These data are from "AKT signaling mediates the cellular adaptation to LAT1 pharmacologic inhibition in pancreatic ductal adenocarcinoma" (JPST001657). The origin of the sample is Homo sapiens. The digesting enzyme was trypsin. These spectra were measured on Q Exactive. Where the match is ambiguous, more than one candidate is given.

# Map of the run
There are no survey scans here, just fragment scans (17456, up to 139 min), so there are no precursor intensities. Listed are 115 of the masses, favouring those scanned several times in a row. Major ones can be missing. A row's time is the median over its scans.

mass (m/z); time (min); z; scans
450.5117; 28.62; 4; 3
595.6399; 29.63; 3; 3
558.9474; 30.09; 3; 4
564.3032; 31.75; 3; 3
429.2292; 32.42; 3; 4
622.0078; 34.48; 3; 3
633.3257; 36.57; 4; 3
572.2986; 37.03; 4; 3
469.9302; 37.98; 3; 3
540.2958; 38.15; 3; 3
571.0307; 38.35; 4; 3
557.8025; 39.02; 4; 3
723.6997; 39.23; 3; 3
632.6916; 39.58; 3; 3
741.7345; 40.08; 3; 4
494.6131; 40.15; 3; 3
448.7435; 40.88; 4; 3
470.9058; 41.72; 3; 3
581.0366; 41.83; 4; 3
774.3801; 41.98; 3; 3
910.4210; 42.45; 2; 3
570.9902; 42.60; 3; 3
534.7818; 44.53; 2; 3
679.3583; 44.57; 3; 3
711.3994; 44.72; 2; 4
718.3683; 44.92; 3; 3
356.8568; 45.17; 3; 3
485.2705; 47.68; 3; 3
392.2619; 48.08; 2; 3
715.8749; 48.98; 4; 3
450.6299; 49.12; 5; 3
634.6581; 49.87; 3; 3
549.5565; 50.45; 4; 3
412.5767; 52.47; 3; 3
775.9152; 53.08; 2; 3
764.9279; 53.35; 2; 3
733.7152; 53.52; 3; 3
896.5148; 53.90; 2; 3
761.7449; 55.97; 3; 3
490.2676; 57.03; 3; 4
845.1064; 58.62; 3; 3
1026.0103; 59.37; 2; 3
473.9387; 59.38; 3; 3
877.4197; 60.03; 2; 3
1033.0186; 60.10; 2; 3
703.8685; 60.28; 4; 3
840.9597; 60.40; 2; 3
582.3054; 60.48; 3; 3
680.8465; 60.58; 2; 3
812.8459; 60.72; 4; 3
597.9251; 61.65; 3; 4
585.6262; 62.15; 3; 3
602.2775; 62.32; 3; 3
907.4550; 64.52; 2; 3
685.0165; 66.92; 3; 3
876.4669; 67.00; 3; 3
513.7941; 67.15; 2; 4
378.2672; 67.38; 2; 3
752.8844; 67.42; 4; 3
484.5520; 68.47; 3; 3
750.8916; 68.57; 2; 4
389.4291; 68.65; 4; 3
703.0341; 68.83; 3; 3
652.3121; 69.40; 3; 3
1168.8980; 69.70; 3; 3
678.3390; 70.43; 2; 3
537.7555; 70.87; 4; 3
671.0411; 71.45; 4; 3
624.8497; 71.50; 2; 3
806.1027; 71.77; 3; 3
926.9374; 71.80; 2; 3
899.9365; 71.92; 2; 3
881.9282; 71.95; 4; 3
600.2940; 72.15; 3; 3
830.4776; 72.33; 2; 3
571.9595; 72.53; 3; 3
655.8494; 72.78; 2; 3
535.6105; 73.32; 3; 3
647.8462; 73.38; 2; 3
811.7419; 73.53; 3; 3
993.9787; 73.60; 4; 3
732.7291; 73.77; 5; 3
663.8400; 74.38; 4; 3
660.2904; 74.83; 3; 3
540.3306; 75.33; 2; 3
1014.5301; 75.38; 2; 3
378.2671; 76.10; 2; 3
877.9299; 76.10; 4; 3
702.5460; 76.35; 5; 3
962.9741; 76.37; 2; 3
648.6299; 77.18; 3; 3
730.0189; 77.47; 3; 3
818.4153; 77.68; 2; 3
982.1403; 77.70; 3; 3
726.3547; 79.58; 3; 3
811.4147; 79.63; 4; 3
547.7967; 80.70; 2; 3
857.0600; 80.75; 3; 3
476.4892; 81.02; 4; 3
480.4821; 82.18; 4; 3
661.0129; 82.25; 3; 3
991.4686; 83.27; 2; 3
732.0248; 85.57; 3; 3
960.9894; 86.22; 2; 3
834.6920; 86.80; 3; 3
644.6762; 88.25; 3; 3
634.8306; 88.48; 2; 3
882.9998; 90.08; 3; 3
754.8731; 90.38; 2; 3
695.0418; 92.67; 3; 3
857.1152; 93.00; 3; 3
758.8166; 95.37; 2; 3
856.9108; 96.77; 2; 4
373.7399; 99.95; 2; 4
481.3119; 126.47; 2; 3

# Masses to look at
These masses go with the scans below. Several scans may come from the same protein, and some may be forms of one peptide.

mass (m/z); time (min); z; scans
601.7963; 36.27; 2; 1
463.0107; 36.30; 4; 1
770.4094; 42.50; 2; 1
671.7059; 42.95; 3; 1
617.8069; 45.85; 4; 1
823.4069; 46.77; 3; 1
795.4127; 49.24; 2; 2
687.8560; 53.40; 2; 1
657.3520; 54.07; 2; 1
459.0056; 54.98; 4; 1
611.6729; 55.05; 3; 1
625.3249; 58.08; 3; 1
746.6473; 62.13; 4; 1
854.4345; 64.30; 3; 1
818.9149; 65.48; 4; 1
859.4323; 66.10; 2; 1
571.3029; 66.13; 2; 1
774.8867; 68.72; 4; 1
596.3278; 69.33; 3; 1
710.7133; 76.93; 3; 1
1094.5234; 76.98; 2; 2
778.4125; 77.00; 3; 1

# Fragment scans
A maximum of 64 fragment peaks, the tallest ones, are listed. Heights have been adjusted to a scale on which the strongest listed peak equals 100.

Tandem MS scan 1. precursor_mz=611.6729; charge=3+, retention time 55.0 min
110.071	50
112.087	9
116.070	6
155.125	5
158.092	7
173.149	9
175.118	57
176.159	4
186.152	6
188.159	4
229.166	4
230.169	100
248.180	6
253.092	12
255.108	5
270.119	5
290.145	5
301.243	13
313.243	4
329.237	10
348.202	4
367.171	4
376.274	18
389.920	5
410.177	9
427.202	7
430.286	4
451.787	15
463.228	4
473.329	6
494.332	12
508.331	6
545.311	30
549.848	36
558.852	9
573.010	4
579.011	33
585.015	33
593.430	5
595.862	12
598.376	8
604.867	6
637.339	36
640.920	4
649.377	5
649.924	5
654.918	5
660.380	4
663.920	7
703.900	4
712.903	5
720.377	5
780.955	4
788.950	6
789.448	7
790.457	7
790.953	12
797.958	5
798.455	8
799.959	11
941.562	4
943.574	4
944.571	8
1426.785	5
Putative peptide: [TMT6plex]-VTDK[TMT6plex]LT[Phospho]PIHDR
Match probability: 0.99
Ion assignments: 110.071 is immonium H, 112.087 is immonium R-NH3, 158.092 is y1-NH3, 175.118 is y1, 230.169 is whole tag, 253.092 is internal HD, 290.145 is y2, 301.243 is a1, 329.237 is b1, 348.202 is internal PIH, 410.177 is y3-NH3, 427.202 is y3, 430.286 is b2, 451.787 is b4++, 463.228 is internal PIHD, 508.331 is b5++, 545.311 is b3, 549.848 is b6-H3PO4++, 579.011 is precursor-H3PO4+++, 595.862 is y8-H3PO4++, 598.376 is b7-H3PO4++, 637.339 is y5, 654.918 is b8-H3PO4++, 703.900 is b8++, 720.377 is y6-H3PO4, 780.955 is b10-H3PO4++

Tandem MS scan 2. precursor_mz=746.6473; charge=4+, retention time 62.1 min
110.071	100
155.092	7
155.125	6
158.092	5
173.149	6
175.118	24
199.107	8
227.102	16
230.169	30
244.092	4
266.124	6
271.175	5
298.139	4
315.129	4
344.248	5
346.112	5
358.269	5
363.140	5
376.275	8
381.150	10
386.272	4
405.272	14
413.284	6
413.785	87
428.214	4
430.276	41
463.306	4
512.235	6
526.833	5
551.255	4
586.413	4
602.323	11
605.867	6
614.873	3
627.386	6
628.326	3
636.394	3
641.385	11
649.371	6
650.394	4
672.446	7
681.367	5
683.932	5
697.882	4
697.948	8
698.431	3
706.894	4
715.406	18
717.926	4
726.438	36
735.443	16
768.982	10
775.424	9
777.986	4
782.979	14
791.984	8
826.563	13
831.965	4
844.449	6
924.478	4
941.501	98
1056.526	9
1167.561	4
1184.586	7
Putative peptide: [TMT6plex]-RK[TMT6plex]T[Phospho]PEASAIGLHQDPELGDAALR
Match probability: 0.99
Ion assignments: 110.071 is immonium H, 158.092 is y1-NH3, 175.118 is y1, 199.107 is internal PE-CO, 227.102 is internal PE, 230.169 is whole tag, 244.092 is internal QD, 266.124 is internal HQ, 271.175 is y2-NH3, 298.139 is internal PEA, 315.129 is internal GDAA, 381.150 is internal HQD, 386.272 is b1, 413.785 is b3-H3PO4++, 430.276 is y4, 512.235 is internal PELGD, 526.833 is b5-H3PO4++, 602.323 is y6, 605.867 is b7-H3PO4++, 641.385 is b8-H3PO4++, 681.367 is b8-H2O++, 715.406 is y7, 726.438 is b10-H3PO4++, 775.424 is b10++, 782.979 is b11-H3PO4++, 826.563 is b3-H3PO4, 831.965 is b11++, 844.449 is y8, 924.478 is y9-NH3, 941.501 is y9, 1056.526 is y10, 1167.561 is y11-NH3, 1184.586 is y11

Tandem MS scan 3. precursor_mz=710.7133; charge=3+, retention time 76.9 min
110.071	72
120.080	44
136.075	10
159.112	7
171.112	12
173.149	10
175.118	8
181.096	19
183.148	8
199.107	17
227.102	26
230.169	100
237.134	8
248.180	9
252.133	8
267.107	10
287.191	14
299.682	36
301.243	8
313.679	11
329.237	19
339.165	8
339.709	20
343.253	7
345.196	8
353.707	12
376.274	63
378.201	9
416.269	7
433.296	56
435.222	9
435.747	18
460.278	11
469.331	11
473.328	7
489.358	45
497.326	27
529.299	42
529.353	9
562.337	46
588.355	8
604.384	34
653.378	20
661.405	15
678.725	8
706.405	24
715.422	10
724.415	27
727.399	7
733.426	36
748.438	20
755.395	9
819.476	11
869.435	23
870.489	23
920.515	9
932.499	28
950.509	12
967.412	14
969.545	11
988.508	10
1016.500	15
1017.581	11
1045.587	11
Putative peptide: [TMT6plex]-GPLSS[Phospho]APEIVHEDLK[TMT6plex]
Match probability: 0.55
Next best: [TMT6plex]-GPLS[Phospho]SAPEIVHEDLK[TMT6plex] (prob. 0.40)
Same sequence; the site is what is uncertain.
Ion assignments (top candidate): 110.071 is immonium H, 230.169 is whole tag, 287.191 is b1, 376.274 is y1, 435.747 is y5++, 469.331 is a3, 489.358 is y2, 497.326 is b3, 604.384 is y3, 653.378 is b5-H3PO4, 715.422 is y4-H2O, 724.415 is b6-H3PO4, 733.426 is y4, 870.489 is y5, 950.509 is b8-H3PO4, 969.545 is y6

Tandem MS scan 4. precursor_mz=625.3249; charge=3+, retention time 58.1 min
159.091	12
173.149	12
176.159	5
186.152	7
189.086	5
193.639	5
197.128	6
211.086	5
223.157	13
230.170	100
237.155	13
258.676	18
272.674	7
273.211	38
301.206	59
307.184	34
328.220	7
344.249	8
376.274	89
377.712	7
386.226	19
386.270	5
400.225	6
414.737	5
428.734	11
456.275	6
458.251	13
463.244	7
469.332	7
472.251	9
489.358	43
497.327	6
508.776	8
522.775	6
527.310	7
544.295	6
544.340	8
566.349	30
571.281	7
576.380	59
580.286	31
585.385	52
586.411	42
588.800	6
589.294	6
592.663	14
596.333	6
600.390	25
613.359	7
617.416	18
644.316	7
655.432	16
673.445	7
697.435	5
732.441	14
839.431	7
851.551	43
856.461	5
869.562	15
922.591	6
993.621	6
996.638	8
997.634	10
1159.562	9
Putative peptide: [TMT6plex]-RSAS[Phospho]WGSTDQLK[TMT6plex]
Match probability: 0.99
Ion assignments: 159.091 is immonium W, 193.639 is b1++, 230.170 is whole tag, 237.155 is b2++, 272.674 is b3++, 307.184 is b4-H3PO4++, 376.274 is y1, 386.270 is b1, 400.225 is b5-H3PO4++, 428.734 is b6-H3PO4++, 456.275 is b2-NH3, 472.251 is b7-H3PO4++, 489.358 is y2, 522.775 is b8-H3PO4++, 527.310 is b3-NH3, 544.340 is b3, 580.286 is b9-H3PO4++, 592.663 is precursor-H3PO4+++, 600.390 is y3-NH3, 613.359 is b4-H3PO4, 617.416 is y3, 644.316 is b10-H3PO4++, 732.441 is y4, 856.461 is b6-H3PO4, 1159.562 is b9-H3PO4

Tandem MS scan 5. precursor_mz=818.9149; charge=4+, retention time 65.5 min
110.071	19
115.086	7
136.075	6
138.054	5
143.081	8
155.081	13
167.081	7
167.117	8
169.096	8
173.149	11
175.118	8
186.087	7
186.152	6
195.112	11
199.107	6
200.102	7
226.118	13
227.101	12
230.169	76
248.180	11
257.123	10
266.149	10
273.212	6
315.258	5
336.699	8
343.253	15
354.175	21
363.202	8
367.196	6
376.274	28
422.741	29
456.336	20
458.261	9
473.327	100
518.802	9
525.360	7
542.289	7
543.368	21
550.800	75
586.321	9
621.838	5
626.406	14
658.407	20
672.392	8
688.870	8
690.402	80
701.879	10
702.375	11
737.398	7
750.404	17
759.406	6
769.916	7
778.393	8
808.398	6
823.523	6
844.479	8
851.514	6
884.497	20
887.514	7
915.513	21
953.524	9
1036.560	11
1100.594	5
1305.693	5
Putative peptide: [TMT6plex]-LLSM[Oxidation]PGAQGAAAAGSEPPPATTS[Phospho]PEGQPK[TMT6plex]
Match probability: 0.80
Ion assignments: 200.102 is internal GAA, 226.118 is internal PGA, 230.169 is whole tag, 257.123 is internal GAQ, 266.149 is internal PPA, 315.258 is a1, 343.253 is b1, 354.175 is internal PGAQ, 363.202 is internal PPPA, 367.196 is internal PPAT, 376.274 is y1, 456.336 is b2, 473.327 is y2, 525.360 is b3-H2O, 543.368 is b3, 626.406 is b4-CH4SO, 658.407 is y4, 672.392 is b4-H2O, 690.402 is b4, 759.406 is y13-H3PO4++, 808.398 is y13++, 844.479 is b6, 851.514 is b7-CH4SO, 884.497 is y6, 887.514 is a7, 915.513 is b7, 953.524 is y7-H3PO4, 1100.594 is b9

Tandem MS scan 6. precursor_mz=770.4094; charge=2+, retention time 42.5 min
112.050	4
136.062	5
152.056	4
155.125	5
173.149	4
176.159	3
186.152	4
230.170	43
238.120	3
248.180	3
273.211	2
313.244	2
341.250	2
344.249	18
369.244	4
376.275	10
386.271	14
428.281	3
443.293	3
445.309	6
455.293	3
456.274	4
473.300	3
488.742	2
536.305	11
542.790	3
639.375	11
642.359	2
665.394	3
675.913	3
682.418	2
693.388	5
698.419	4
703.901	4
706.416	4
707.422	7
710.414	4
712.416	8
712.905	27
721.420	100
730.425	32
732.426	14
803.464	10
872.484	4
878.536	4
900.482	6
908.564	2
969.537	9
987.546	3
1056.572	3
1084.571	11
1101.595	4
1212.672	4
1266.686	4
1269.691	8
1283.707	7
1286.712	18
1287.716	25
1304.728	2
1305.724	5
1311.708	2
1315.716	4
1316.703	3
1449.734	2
Putative peptide: [TMT6plex]-RSPS[Phospho]APVC[Carbamidomethyl]K[TMT6plex]
Match probability: 0.98
Ion assignments: 230.170 is whole tag, 376.275 is y1, 386.271 is b1, 445.309 is a2, 455.293 is b2-H2O, 456.274 is b2-NH3, 473.300 is b2, 536.305 is y2, 639.375 is b4-H3PO4, 710.414 is b5-H3PO4, 721.420 is precursor-H3PO4++, 732.426 is y4, 803.464 is y5, 872.484 is y6-H3PO4, 969.537 is y7-H3PO4, 1056.572 is y8-H3PO4

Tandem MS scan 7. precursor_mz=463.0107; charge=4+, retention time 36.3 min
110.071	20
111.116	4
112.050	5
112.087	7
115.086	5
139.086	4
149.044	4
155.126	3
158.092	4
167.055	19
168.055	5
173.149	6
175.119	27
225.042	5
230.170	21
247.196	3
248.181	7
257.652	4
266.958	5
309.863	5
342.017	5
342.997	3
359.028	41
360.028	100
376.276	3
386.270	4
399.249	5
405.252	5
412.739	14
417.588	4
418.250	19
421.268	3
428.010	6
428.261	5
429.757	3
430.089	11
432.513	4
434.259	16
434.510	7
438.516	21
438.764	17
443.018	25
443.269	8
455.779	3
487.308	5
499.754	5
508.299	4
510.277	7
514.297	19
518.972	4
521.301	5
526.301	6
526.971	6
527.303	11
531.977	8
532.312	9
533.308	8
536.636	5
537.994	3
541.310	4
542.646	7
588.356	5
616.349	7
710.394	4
Putative peptide: [TMT6plex]-RDK[TMT6plex]S[Phospho]PGRPLER
Match probability: 0.90
Ion assignments: 112.087 is immonium R-NH3, 158.092 is y1-NH3, 175.119 is y1, 230.170 is whole tag, 257.652 is y4++, 386.270 is b1, 412.739 is y7++, 421.268 is b3-NH3++, 438.516 is precursor-H3PO4++++, 438.764 is precursor-H3PO4++++ 13C, 514.297 is y4, 710.394 is y6-NH3

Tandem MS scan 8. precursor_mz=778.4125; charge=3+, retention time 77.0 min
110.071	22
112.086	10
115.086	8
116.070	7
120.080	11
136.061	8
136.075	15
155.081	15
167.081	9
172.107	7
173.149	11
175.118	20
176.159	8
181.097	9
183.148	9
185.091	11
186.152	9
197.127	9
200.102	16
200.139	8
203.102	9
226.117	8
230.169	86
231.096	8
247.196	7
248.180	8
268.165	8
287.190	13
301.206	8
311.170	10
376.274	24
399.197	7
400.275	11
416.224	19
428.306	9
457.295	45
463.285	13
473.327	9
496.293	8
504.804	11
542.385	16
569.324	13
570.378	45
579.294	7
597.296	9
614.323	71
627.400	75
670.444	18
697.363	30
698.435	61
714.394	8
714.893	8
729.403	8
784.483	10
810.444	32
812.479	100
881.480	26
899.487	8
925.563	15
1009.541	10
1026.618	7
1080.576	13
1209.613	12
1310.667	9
Putative peptide: [TMT6plex]-GLGLGANLTEAQALT[Phospho]PTGPSR
Match probability: 0.90
Ion assignments: 112.086 is immonium R-NH3, 155.081 is internal GP, 167.081 is internal PS-H2O, 175.118 is y1, 185.091 is internal PS, 200.102 is y4-NH3++, 203.102 is internal TE-CO, 230.169 is whole tag, 231.096 is internal TE, 287.190 is b1, 399.197 is y4-NH3, 400.275 is b2, 416.224 is y4, 457.295 is b3, 542.385 is a4, 570.378 is b4, 597.296 is y6-NH3, 614.323 is y6, 627.400 is b5, 670.444 is a6, 697.363 is y7-H3PO4, 698.435 is b6, 784.483 is a7, 810.444 is y8-H3PO4, 812.479 is b7, 881.480 is y9-H3PO4, 925.563 is b8, 1009.541 is y10-H3PO4, 1026.618 is b9, 1080.576 is y11-H3PO4, 1209.613 is y12-H3PO4, 1310.667 is y13-H3PO4

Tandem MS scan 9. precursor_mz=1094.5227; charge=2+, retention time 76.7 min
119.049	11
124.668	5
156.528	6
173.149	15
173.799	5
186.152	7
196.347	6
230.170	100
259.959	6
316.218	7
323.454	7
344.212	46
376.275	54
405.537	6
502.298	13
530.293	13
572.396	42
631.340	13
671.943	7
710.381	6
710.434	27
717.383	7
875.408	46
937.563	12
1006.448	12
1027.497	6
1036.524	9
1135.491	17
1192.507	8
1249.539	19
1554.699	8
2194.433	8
Putative peptide: [TMT6plex]-NWTEDMEGGISS[Phospho]PVK[TMT6plex]
Match probability: 0.85
Next best: [TMT6plex]-NWTEDMEGGIS[Phospho]SPVK[TMT6plex] (prob. 0.15)
Same sequence; the site is what is uncertain.
Ion assignments (top candidate): 230.170 is whole tag, 316.218 is a1, 344.212 is b1, 376.275 is y1, 502.298 is a2, 530.293 is b2, 572.396 is y3, 631.340 is b3, 875.408 is b5, 1006.448 is b6, 1036.524 is y8-NH3, 1135.491 is b7, 1192.507 is b8, 1249.539 is b9

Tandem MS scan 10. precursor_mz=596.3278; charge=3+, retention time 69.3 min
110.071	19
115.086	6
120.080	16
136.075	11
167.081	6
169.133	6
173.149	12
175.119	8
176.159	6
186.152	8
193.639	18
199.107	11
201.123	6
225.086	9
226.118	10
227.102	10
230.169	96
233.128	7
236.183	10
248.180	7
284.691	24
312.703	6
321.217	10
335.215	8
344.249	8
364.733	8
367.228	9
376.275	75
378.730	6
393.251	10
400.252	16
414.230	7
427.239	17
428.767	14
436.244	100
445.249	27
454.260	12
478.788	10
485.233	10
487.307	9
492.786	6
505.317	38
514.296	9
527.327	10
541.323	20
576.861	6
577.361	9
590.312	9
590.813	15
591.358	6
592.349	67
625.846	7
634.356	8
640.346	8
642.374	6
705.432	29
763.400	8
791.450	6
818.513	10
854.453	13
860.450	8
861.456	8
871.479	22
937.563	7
Putative peptide: [TMT6plex]-RIS[Phospho]TSDILSEK[TMT6plex]
Match probability: 0.95
Ion assignments: 193.639 is b1++, 201.123 is internal LS, 230.169 is whole tag, 284.691 is b3-H3PO4++, 335.215 is b4-H3PO4++, 376.275 is y1, 378.730 is b5-H3PO4++, 436.244 is b6-H3PO4++, 485.233 is b6++, 487.307 is y2-H2O, 492.786 is b7-H3PO4++, 505.317 is y2, 592.349 is y3, 705.432 is y4, 818.513 is y5, 871.479 is b6-H3PO4

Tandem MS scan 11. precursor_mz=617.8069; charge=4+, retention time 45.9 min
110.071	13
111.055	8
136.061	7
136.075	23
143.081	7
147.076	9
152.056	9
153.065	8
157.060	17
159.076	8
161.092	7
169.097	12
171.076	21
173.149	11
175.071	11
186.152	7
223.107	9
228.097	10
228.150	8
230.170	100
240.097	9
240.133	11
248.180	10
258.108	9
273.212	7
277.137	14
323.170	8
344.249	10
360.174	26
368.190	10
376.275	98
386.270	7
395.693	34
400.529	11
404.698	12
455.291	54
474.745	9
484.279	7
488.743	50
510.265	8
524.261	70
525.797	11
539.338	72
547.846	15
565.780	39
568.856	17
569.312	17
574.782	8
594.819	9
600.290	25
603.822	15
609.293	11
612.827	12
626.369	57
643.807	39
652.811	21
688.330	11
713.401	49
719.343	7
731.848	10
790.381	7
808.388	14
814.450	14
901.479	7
Putative peptide: [TMT6plex]-RS[Phospho]PSAPAATSSASSSTSSYK[TMT6plex]
Match probability: 0.99
Ion assignments: 136.075 is immonium Y, 143.081 is internal AA, 147.076 is internal SS-CO, 157.060 is internal SS-H2O, 159.076 is internal SA, 169.097 is internal AP, 175.071 is internal SS, 228.150 is b2-H3PO4++, 230.170 is whole tag, 240.133 is internal APA, 277.137 is b2++, 360.174 is b4-H2O++, 376.275 is y1, 386.270 is b1, 395.693 is b5-H2O++, 404.698 is b5++, 455.291 is b2-H3PO4, 488.743 is b7++, 524.261 is b8++, 525.797 is b9-H3PO4++, 539.338 is y2, 565.780 is b9-H2O++, 569.312 is b10-H3PO4++, 574.782 is b9++, 609.293 is b10-H2O++, 612.827 is b11-H3PO4++, 626.369 is y3, 652.811 is b11-H2O++, 688.330 is b12-H2O++, 713.401 is y4, 719.343 is b4-H2O, 731.848 is b13-H2O++, 790.381 is b5-H2O, 808.388 is b5, 814.450 is y5, 901.479 is y6

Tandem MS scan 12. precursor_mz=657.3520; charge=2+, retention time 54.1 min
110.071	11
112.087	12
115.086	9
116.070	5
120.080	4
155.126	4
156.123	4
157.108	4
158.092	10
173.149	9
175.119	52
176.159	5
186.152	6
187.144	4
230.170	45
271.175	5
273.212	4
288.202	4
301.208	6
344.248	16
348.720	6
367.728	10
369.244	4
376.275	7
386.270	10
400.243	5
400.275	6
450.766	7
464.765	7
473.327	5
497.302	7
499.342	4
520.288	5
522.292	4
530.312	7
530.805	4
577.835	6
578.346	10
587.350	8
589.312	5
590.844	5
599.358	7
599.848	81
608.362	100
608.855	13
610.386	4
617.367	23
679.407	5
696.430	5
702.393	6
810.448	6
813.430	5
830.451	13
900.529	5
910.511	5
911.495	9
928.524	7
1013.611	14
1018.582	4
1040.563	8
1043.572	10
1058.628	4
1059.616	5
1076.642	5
Putative peptide: [TMT6plex]-RQLS[Phospho]MTLR
Match probability: 0.98
Ion assignments: 112.087 is immonium R-NH3, 157.108 is y1-H2O, 158.092 is y1-NH3, 175.119 is y1, 230.170 is whole tag, 271.175 is y2-NH3, 288.202 is y2, 348.720 is b4-H3PO4++, 386.270 is b1, 464.765 is b6-H3PO4++, 497.302 is b2-NH3, 520.288 is y4, 589.312 is y5-H3PO4, 608.362 is precursor-H3PO4++, 610.386 is b3-NH3, 696.430 is b4-H3PO4, 702.393 is y6-H3PO4, 830.451 is y7-H3PO4, 928.524 is b6-H3PO4

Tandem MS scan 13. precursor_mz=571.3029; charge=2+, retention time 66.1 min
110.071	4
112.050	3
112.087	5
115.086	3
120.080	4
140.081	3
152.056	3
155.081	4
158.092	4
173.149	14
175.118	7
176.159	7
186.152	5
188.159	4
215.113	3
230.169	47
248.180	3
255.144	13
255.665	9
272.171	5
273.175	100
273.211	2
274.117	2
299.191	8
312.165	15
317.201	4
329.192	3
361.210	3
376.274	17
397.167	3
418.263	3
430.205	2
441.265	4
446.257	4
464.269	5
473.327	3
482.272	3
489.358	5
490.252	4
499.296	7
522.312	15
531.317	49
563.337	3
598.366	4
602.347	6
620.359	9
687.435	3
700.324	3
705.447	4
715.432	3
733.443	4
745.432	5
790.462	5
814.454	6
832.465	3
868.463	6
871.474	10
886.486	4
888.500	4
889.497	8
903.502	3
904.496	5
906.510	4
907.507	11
Putative peptide: [TMT6plex]-S[Phospho]FVGLGPR
Match probability: 0.99
Ion assignments: 112.087 is immonium R-NH3, 120.080 is immonium F, 158.092 is y1-NH3, 175.118 is y1, 230.169 is whole tag, 255.144 is y2-NH3, 272.171 is y2, 312.165 is y3-NH3, 329.192 is y3, 397.167 is b1, 446.257 is b2-H3PO4, 482.272 is y5-NH3, 499.296 is y5, 522.312 is precursor-H3PO4++, 598.366 is y6, 602.347 is b4-H3PO4, 700.324 is b4, 715.432 is b5-H3PO4, 745.432 is y7

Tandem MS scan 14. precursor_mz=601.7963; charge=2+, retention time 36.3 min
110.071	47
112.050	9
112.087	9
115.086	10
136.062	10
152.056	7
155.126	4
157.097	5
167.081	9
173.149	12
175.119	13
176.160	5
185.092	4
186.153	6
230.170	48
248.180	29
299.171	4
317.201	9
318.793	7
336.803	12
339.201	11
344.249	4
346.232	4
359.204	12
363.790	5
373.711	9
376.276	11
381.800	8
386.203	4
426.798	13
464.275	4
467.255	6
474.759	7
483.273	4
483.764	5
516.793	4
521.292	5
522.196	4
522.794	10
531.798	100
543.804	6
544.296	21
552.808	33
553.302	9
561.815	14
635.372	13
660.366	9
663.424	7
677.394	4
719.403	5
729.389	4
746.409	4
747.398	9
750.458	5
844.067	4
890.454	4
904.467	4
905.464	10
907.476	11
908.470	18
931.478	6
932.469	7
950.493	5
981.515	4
Putative peptide: [TMT6plex]-SFGRS[Phospho]PSR
Match probability: 0.98
Ion assignments: 112.087 is immonium R-NH3, 175.119 is y1, 230.170 is whole tag, 317.201 is b1, 339.201 is b4++, 359.204 is y3, 373.711 is b5-H3PO4++, 464.275 is b2, 521.292 is b3, 552.808 is precursor-H3PO4++, 660.366 is b4-NH3, 677.394 is b4, 746.409 is b5-H3PO4

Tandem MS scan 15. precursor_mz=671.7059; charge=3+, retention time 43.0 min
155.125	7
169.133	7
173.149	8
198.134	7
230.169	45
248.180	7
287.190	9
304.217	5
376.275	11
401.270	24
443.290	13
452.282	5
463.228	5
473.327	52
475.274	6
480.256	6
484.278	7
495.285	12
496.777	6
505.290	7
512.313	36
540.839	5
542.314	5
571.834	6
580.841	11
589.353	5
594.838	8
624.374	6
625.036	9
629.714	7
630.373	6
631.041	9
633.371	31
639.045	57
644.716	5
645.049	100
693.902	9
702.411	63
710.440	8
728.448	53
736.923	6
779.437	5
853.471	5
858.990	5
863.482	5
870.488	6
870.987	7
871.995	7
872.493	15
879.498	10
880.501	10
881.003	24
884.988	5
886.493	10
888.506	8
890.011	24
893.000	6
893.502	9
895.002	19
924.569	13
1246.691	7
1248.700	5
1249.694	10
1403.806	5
Putative peptide: [TMT6plex]-GRS[Phospho]PPERPVPGTPK[TMT6plex]
Match probability: 0.98
Ion assignments: 230.169 is whole tag, 287.190 is b1, 376.275 is y1, 443.290 is b2, 473.327 is y2, 480.256 is internal PPER, 512.313 is b3-H3PO4, 540.839 is y8++, 639.045 is precursor-H3PO4+++, 693.902 is y11-NH3++, 702.411 is y11++, 710.440 is y5-H2O, 728.448 is y5, 736.923 is y12-H3PO4++, 924.569 is y7, 1403.806 is y11

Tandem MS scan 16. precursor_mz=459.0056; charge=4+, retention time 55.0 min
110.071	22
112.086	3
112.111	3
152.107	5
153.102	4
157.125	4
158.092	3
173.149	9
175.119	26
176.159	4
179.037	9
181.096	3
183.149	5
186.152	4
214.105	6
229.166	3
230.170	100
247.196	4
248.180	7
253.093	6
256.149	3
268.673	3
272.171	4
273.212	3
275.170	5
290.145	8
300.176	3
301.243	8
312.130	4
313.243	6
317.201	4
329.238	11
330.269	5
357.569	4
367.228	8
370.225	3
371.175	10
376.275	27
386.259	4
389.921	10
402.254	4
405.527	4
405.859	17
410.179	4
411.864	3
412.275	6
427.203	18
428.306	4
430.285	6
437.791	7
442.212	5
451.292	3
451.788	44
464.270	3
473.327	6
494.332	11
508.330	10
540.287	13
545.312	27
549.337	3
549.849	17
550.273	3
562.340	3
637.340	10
Same neutral mass as scan 1, at another charge and at about the same time. The peaks in common include scan 1's b2, b3, b4++, b5++, y1, y2, y3 and y5.
Putative peptide: [TMT6plex]-VTDK[TMT6plex]LT[Phospho]PIHDR
Match probability: 0.99
Ion assignments: 110.071 is immonium H, 112.086 is immonium R-NH3, 158.092 is y1-NH3, 175.119 is y1, 214.105 is y3++, 230.170 is whole tag, 290.145 is y2, 301.243 is a1, 329.238 is b1, 410.179 is y3-NH3, 412.275 is b2-H2O, 427.203 is y3, 430.285 is b2, 451.788 is b4++, 508.330 is b5++, 540.287 is y4, 545.312 is b3, 549.849 is b6-H3PO4++, 637.340 is y5

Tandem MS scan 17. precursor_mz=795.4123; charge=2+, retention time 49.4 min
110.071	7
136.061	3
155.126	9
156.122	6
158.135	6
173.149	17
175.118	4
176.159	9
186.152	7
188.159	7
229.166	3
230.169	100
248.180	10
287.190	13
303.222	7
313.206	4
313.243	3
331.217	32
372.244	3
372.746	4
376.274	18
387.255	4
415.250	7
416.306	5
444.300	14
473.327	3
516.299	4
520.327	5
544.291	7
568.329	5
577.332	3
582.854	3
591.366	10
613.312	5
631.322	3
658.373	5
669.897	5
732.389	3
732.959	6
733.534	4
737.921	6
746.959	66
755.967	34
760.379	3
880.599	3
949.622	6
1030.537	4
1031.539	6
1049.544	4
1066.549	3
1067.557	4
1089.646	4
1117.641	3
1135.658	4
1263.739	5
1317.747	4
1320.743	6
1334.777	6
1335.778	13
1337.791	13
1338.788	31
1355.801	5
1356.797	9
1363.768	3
Putative peptide: [TMT6plex]-TLPS[Phospho]TSSSGSK[TMT6plex]
Match probability: 0.25
Next best: [TMT6plex]-TLPST[Phospho]SSSGSK[TMT6plex] (prob. 0.15); [TMT6plex]-TLPSTSSS[Phospho]GSK[TMT6plex] (prob. 0.15); [TMT6plex]-TLPSTS[Phospho]SSGSK[TMT6plex] (prob. 0.15)
Same sequence; the site is what is uncertain.
Ion assignments (top candidate): 230.169 is whole tag, 303.222 is a1, 331.217 is b1, 376.274 is y1, 416.306 is a2, 444.300 is b2, 520.327 is y3

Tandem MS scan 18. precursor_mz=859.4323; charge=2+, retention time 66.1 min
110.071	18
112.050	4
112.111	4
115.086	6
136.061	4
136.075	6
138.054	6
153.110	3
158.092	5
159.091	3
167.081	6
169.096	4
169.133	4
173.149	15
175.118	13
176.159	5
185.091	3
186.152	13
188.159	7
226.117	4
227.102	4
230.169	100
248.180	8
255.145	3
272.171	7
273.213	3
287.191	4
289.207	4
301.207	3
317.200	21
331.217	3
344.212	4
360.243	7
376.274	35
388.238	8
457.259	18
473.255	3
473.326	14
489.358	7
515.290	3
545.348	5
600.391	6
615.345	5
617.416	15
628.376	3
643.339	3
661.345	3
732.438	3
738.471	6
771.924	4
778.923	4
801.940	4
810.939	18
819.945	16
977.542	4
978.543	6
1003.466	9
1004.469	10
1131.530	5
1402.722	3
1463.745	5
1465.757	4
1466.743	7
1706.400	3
Against scan 4, this peptide measures about 156.10 Da lighter. Shared peaks include that scan's y1, y2, y3 and y4. Shifted by that mass: scan 4's b3 to 388.238 (b2 here).
Putative peptide: [TMT6plex]-SAS[Phospho]WGSTDQLK[TMT6plex]
Match probability: 0.90
Next best: [TMT6plex]-SASWGS[Phospho]TDQLK[TMT6plex] (prob. 0.05)
Same sequence; the site is what is uncertain.
Ion assignments (top candidate): 159.091 is immonium W, 230.169 is whole tag, 289.207 is a1, 317.200 is b1, 360.243 is a2, 376.274 is y1, 388.238 is b2, 457.259 is b3-H3PO4, 489.358 is y2, 600.391 is y3-NH3, 617.416 is y3, 643.339 is b4-H3PO4, 732.438 is y4, 977.542 is y7, 1003.466 is b8-H3PO4, 1004.469 is b8-H3PO4 13C, 1131.530 is b9-H3PO4

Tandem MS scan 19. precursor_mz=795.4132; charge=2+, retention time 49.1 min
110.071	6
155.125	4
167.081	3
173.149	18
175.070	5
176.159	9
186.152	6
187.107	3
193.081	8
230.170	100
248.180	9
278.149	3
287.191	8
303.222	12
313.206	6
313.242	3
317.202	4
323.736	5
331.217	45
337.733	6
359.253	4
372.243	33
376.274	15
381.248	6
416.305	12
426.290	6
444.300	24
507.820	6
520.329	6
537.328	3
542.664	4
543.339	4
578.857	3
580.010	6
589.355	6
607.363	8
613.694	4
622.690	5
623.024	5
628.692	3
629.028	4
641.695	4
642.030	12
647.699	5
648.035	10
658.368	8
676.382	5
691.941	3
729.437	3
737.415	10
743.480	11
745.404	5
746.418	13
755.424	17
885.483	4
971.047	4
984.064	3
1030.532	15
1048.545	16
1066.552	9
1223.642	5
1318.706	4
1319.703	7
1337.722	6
Putative peptide: [TMT6plex]-TLPSTSS[Phospho]SGSK[TMT6plex]
Match probability: 0.75
Next best: [TMT6plex]-TLPSTSSS[Phospho]GSK[TMT6plex] (prob. 0.10); [TMT6plex]-TLPSTS[Phospho]SSGSK[TMT6plex] (prob. 0.10)
Same sequence; the site is what is uncertain.
Ion assignments (top candidate): 230.170 is whole tag, 303.222 is a1, 331.217 is b1, 359.253 is y1-NH3, 376.274 is y1, 416.305 is a2, 426.290 is b2-H2O, 444.300 is b2, 520.329 is y3, 589.355 is y4-H2O, 607.363 is y4, 676.382 is y5-H3PO4, 729.437 is b5, 746.418 is precursor-H3PO4++, 885.483 is b7-H3PO4, 1048.545 is y9-H3PO4

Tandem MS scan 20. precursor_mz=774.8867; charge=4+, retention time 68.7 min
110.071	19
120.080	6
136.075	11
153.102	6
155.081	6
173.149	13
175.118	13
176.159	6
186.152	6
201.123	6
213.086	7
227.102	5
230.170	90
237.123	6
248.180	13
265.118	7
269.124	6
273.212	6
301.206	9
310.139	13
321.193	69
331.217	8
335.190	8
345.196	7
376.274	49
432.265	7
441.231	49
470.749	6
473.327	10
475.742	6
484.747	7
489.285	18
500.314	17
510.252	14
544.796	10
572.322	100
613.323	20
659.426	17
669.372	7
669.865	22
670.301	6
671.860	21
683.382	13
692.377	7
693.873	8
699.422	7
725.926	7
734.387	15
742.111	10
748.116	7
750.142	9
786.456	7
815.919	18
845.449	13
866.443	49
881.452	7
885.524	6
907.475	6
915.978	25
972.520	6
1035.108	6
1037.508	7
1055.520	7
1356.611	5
Putative peptide: [TMT6plex]-TTGT[Phospho]PPDSSLVTYELHSRPEQDK[TMT6plex]
Match probability: 0.99
Ion assignments: 110.071 is immonium H, 136.075 is immonium Y, 201.123 is internal SL, 213.086 is internal PD, 227.102 is internal PE, 230.170 is whole tag, 237.123 is internal TY-CO, 265.118 is internal TY, 310.139 is internal PPD, 331.217 is b1, 376.274 is y1, 432.265 is b2, 489.285 is b3, 544.796 is y7++, 572.322 is b4-H3PO4, 613.323 is y8++, 669.372 is b5-H3PO4, 669.865 is y9++, 670.301 is b4, 734.387 is y10++, 815.919 is y11++, 845.449 is y5, 866.443 is y12++, 881.452 is b7-H3PO4, 915.978 is y13++, 972.520 is y14++, 1055.520 is b9-H3PO4

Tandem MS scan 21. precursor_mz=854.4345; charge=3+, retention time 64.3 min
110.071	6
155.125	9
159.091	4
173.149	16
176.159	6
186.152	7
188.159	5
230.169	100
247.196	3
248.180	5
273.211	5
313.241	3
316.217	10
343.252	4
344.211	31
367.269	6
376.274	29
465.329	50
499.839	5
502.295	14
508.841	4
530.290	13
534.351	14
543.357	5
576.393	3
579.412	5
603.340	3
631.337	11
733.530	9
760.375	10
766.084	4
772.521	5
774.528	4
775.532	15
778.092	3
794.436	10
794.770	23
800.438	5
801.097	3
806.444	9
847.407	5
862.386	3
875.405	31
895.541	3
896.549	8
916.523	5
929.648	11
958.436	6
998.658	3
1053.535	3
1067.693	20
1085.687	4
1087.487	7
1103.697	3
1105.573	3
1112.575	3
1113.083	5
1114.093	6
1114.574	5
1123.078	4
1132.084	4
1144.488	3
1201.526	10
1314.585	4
Relative to scan 9, this peptide measures about 373.25 Da heavier. Recurring here: that scan's b1, b2, b3, b5 and y1.
Putative peptide: [TMT6plex]-NWTEDM[Oxidation]EGGISS[Phospho]PVK[TMT6plex]K[TMT6plex]
Match probability: 0.95
Ion assignments: 159.091 is immonium W, 230.169 is whole tag, 316.217 is a1, 344.211 is b1, 367.269 is y2++, 376.274 is y1, 465.329 is y4++, 499.839 is y5-H3PO4++, 502.295 is a2, 530.290 is b2, 543.357 is y6-H3PO4++, 603.340 is a3, 631.337 is b3, 733.530 is y2, 760.375 is b4, 847.407 is a5, 875.405 is b5, 929.648 is y4, 958.436 is b6-CH4SO, 1087.487 is b7-CH4SO, 1201.526 is b9-CH4SO

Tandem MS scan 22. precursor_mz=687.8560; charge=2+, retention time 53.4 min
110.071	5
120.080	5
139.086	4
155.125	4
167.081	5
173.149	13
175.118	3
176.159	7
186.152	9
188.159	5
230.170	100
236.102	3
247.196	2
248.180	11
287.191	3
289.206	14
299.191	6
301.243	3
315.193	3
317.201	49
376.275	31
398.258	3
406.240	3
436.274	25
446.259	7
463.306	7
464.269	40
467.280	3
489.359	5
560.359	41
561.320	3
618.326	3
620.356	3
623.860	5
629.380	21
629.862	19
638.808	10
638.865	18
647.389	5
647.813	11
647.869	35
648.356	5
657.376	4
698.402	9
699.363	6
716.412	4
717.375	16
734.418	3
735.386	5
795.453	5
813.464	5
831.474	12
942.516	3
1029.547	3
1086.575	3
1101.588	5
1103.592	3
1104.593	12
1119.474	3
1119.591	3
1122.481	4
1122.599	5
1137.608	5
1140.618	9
Putative peptide: [TMT6plex]-SFPSS[Phospho]PSK[TMT6plex]
Match probability: 0.98
Ion assignments: 120.080 is immonium F, 230.170 is whole tag, 289.206 is a1, 315.193 is y4-H3PO4++, 317.201 is b1, 376.275 is y1, 436.274 is a2, 446.259 is b2-H2O, 463.306 is y2, 464.269 is b2, 560.359 is y3, 561.320 is b3, 620.356 is a4, 629.380 is y4-H3PO4, 638.865 is precursor-H3PO4++, 648.356 is b4, 716.412 is y5-H3PO4, 717.375 is b5-H3PO4, 813.464 is y6-H3PO4

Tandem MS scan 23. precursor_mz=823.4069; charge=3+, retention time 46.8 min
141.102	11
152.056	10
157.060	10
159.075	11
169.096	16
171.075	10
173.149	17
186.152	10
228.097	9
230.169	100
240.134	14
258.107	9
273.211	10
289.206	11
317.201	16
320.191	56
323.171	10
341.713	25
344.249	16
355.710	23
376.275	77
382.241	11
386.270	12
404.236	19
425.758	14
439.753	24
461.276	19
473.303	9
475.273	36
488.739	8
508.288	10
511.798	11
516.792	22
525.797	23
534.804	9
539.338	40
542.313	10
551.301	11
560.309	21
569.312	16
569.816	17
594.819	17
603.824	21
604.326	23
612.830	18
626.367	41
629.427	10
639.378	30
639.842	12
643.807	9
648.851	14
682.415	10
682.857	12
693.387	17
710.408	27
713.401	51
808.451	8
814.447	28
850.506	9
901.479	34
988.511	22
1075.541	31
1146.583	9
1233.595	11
Same neutral mass as scan 11, at another charge. A modification may sit on another residue here, which would move the fragments between the two sites. Recurring here: scan 11's b1, b7++, y1, y2, y3, y4, y5 and y6.
Putative peptide: [TMT6plex]-RSPS[Phospho]APAATSSASSSTSSYK[TMT6plex]
Match probability: 0.95
Ion assignments: 141.102 is internal AP-CO, 159.075 is internal SA, 169.096 is internal AP, 230.169 is whole tag, 240.134 is internal APA, 320.191 is b4-H3PO4++, 355.710 is b5-H3PO4++, 376.275 is y1, 386.270 is b1, 404.236 is b6-H3PO4++, 439.753 is b7-H3PO4++, 473.303 is b2, 475.273 is b8-H3PO4++, 488.739 is b7++, 525.797 is b9-H3PO4++, 539.338 is y2, 569.312 is b10-H3PO4++, 569.816 is b10-H3PO4++ 13C, 612.830 is b11-H3PO4++, 626.367 is y3, 639.378 is b4-H3PO4, 710.408 is b5-H3PO4, 713.401 is y4, 814.447 is y5, 901.479 is y6, 988.511 is y7, 1075.541 is y8, 1146.583 is y9

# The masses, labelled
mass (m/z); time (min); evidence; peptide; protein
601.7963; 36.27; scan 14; [TMT6plex]-SFGRS[Phospho]PSR; ZFC3H1
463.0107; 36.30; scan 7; [TMT6plex]-RDK[TMT6plex]S[Phospho]PGRPLER; CIT
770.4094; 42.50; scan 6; [TMT6plex]-RSPS[Phospho]APVC[Carbamidomethyl]K[TMT6plex]; FAM117B
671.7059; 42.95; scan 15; [TMT6plex]-GRS[Phospho]PPERPVPGTPK[TMT6plex]; MTCL1
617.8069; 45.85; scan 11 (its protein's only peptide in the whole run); [TMT6plex]-RS[Phospho]PSAPAATSSASSSTSSYK[TMT6plex]; LRRC41 (rests on one peptide)
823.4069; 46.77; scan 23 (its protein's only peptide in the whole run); [TMT6plex]-RSPS[Phospho]APAATSSASSSTSSYK[TMT6plex]; LRRC41 (rests on one peptide)
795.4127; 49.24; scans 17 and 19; [TMT6plex]-TLPSTSS[Phospho]SGSK[TMT6plex] (site uncertain); NFIC
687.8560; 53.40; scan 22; [TMT6plex]-SFPSS[Phospho]PSK[TMT6plex]; EHMT2
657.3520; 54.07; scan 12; [TMT6plex]-RQLS[Phospho]MTLR; CDK16
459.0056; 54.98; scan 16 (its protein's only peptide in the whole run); [TMT6plex]-VTDK[TMT6plex]LT[Phospho]PIHDR; PSMB6 (rests on one peptide)
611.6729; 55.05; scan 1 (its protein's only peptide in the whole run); [TMT6plex]-VTDK[TMT6plex]LT[Phospho]PIHDR; PSMB6 (rests on one peptide)
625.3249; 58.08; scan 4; [TMT6plex]-RSAS[Phospho]WGSTDQLK[TMT6plex]; FAM117B
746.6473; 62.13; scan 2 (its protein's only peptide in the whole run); [TMT6plex]-RK[TMT6plex]T[Phospho]PEASAIGLHQDPELGDAALR; MTMR3 (rests on one peptide)
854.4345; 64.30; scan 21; [TMT6plex]-NWTEDM[Oxidation]EGGISS[Phospho]PVK[TMT6plex]K[TMT6plex]; NFIC
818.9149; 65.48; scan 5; [TMT6plex]-LLSM[Oxidation]PGAQGAAAAGSEPPPATTS[Phospho]PEGQPK[TMT6plex] (uncertain); EHMT2, if the peptide is right
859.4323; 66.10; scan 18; [TMT6plex]-SAS[Phospho]WGSTDQLK[TMT6plex] (site uncertain); FAM117B
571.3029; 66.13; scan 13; [TMT6plex]-S[Phospho]FVGLGPR; NFIC
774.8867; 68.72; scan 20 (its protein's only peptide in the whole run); [TMT6plex]-TTGT[Phospho]PPDSSLVTYELHSRPEQDK[TMT6plex]; DCTN2 (rests on one peptide)
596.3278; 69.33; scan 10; [TMT6plex]-RIS[Phospho]TSDILSEK[TMT6plex]; ZFC3H1
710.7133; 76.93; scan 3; [TMT6plex]-GPLSS[Phospho]APEIVHEDLK[TMT6plex] (site uncertain); CDK16
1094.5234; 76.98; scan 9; [TMT6plex]-NWTEDMEGGISS[Phospho]PVK[TMT6plex] (site uncertain); NFIC
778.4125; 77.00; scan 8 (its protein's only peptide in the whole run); [TMT6plex]-GLGLGANLTEAQALT[Phospho]PTGPSR; GPKOW (rests on one peptide)

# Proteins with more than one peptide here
- Scans 3 and 12: 2 peptides of Cyclin-dependent kinase 16 (CDK16, Q00536). These scans cover residues 9-16 and 61-75 of its 496 residues.
- Scans 4, 6 and 18: 3 peptides of Protein FAM117B (FAM117B, Q6P1L5). These scans cover residues 191-199 and 270-281 of its 589 residues.
- Scans 9, 13, 19 and 21: 4 peptides of Nuclear factor 1 C-type (NFIC, P08651). These scans cover residues 270-280, 312-327 and 487-494 of its 508 residues. Scan 17 may belong here too.
- Scans 10 and 14: 2 peptides of Zinc finger C3H1 domain-containing protein (ZFC3H1, O60293). These scans cover residues 202-209 and 350-360 of its 1989 residues.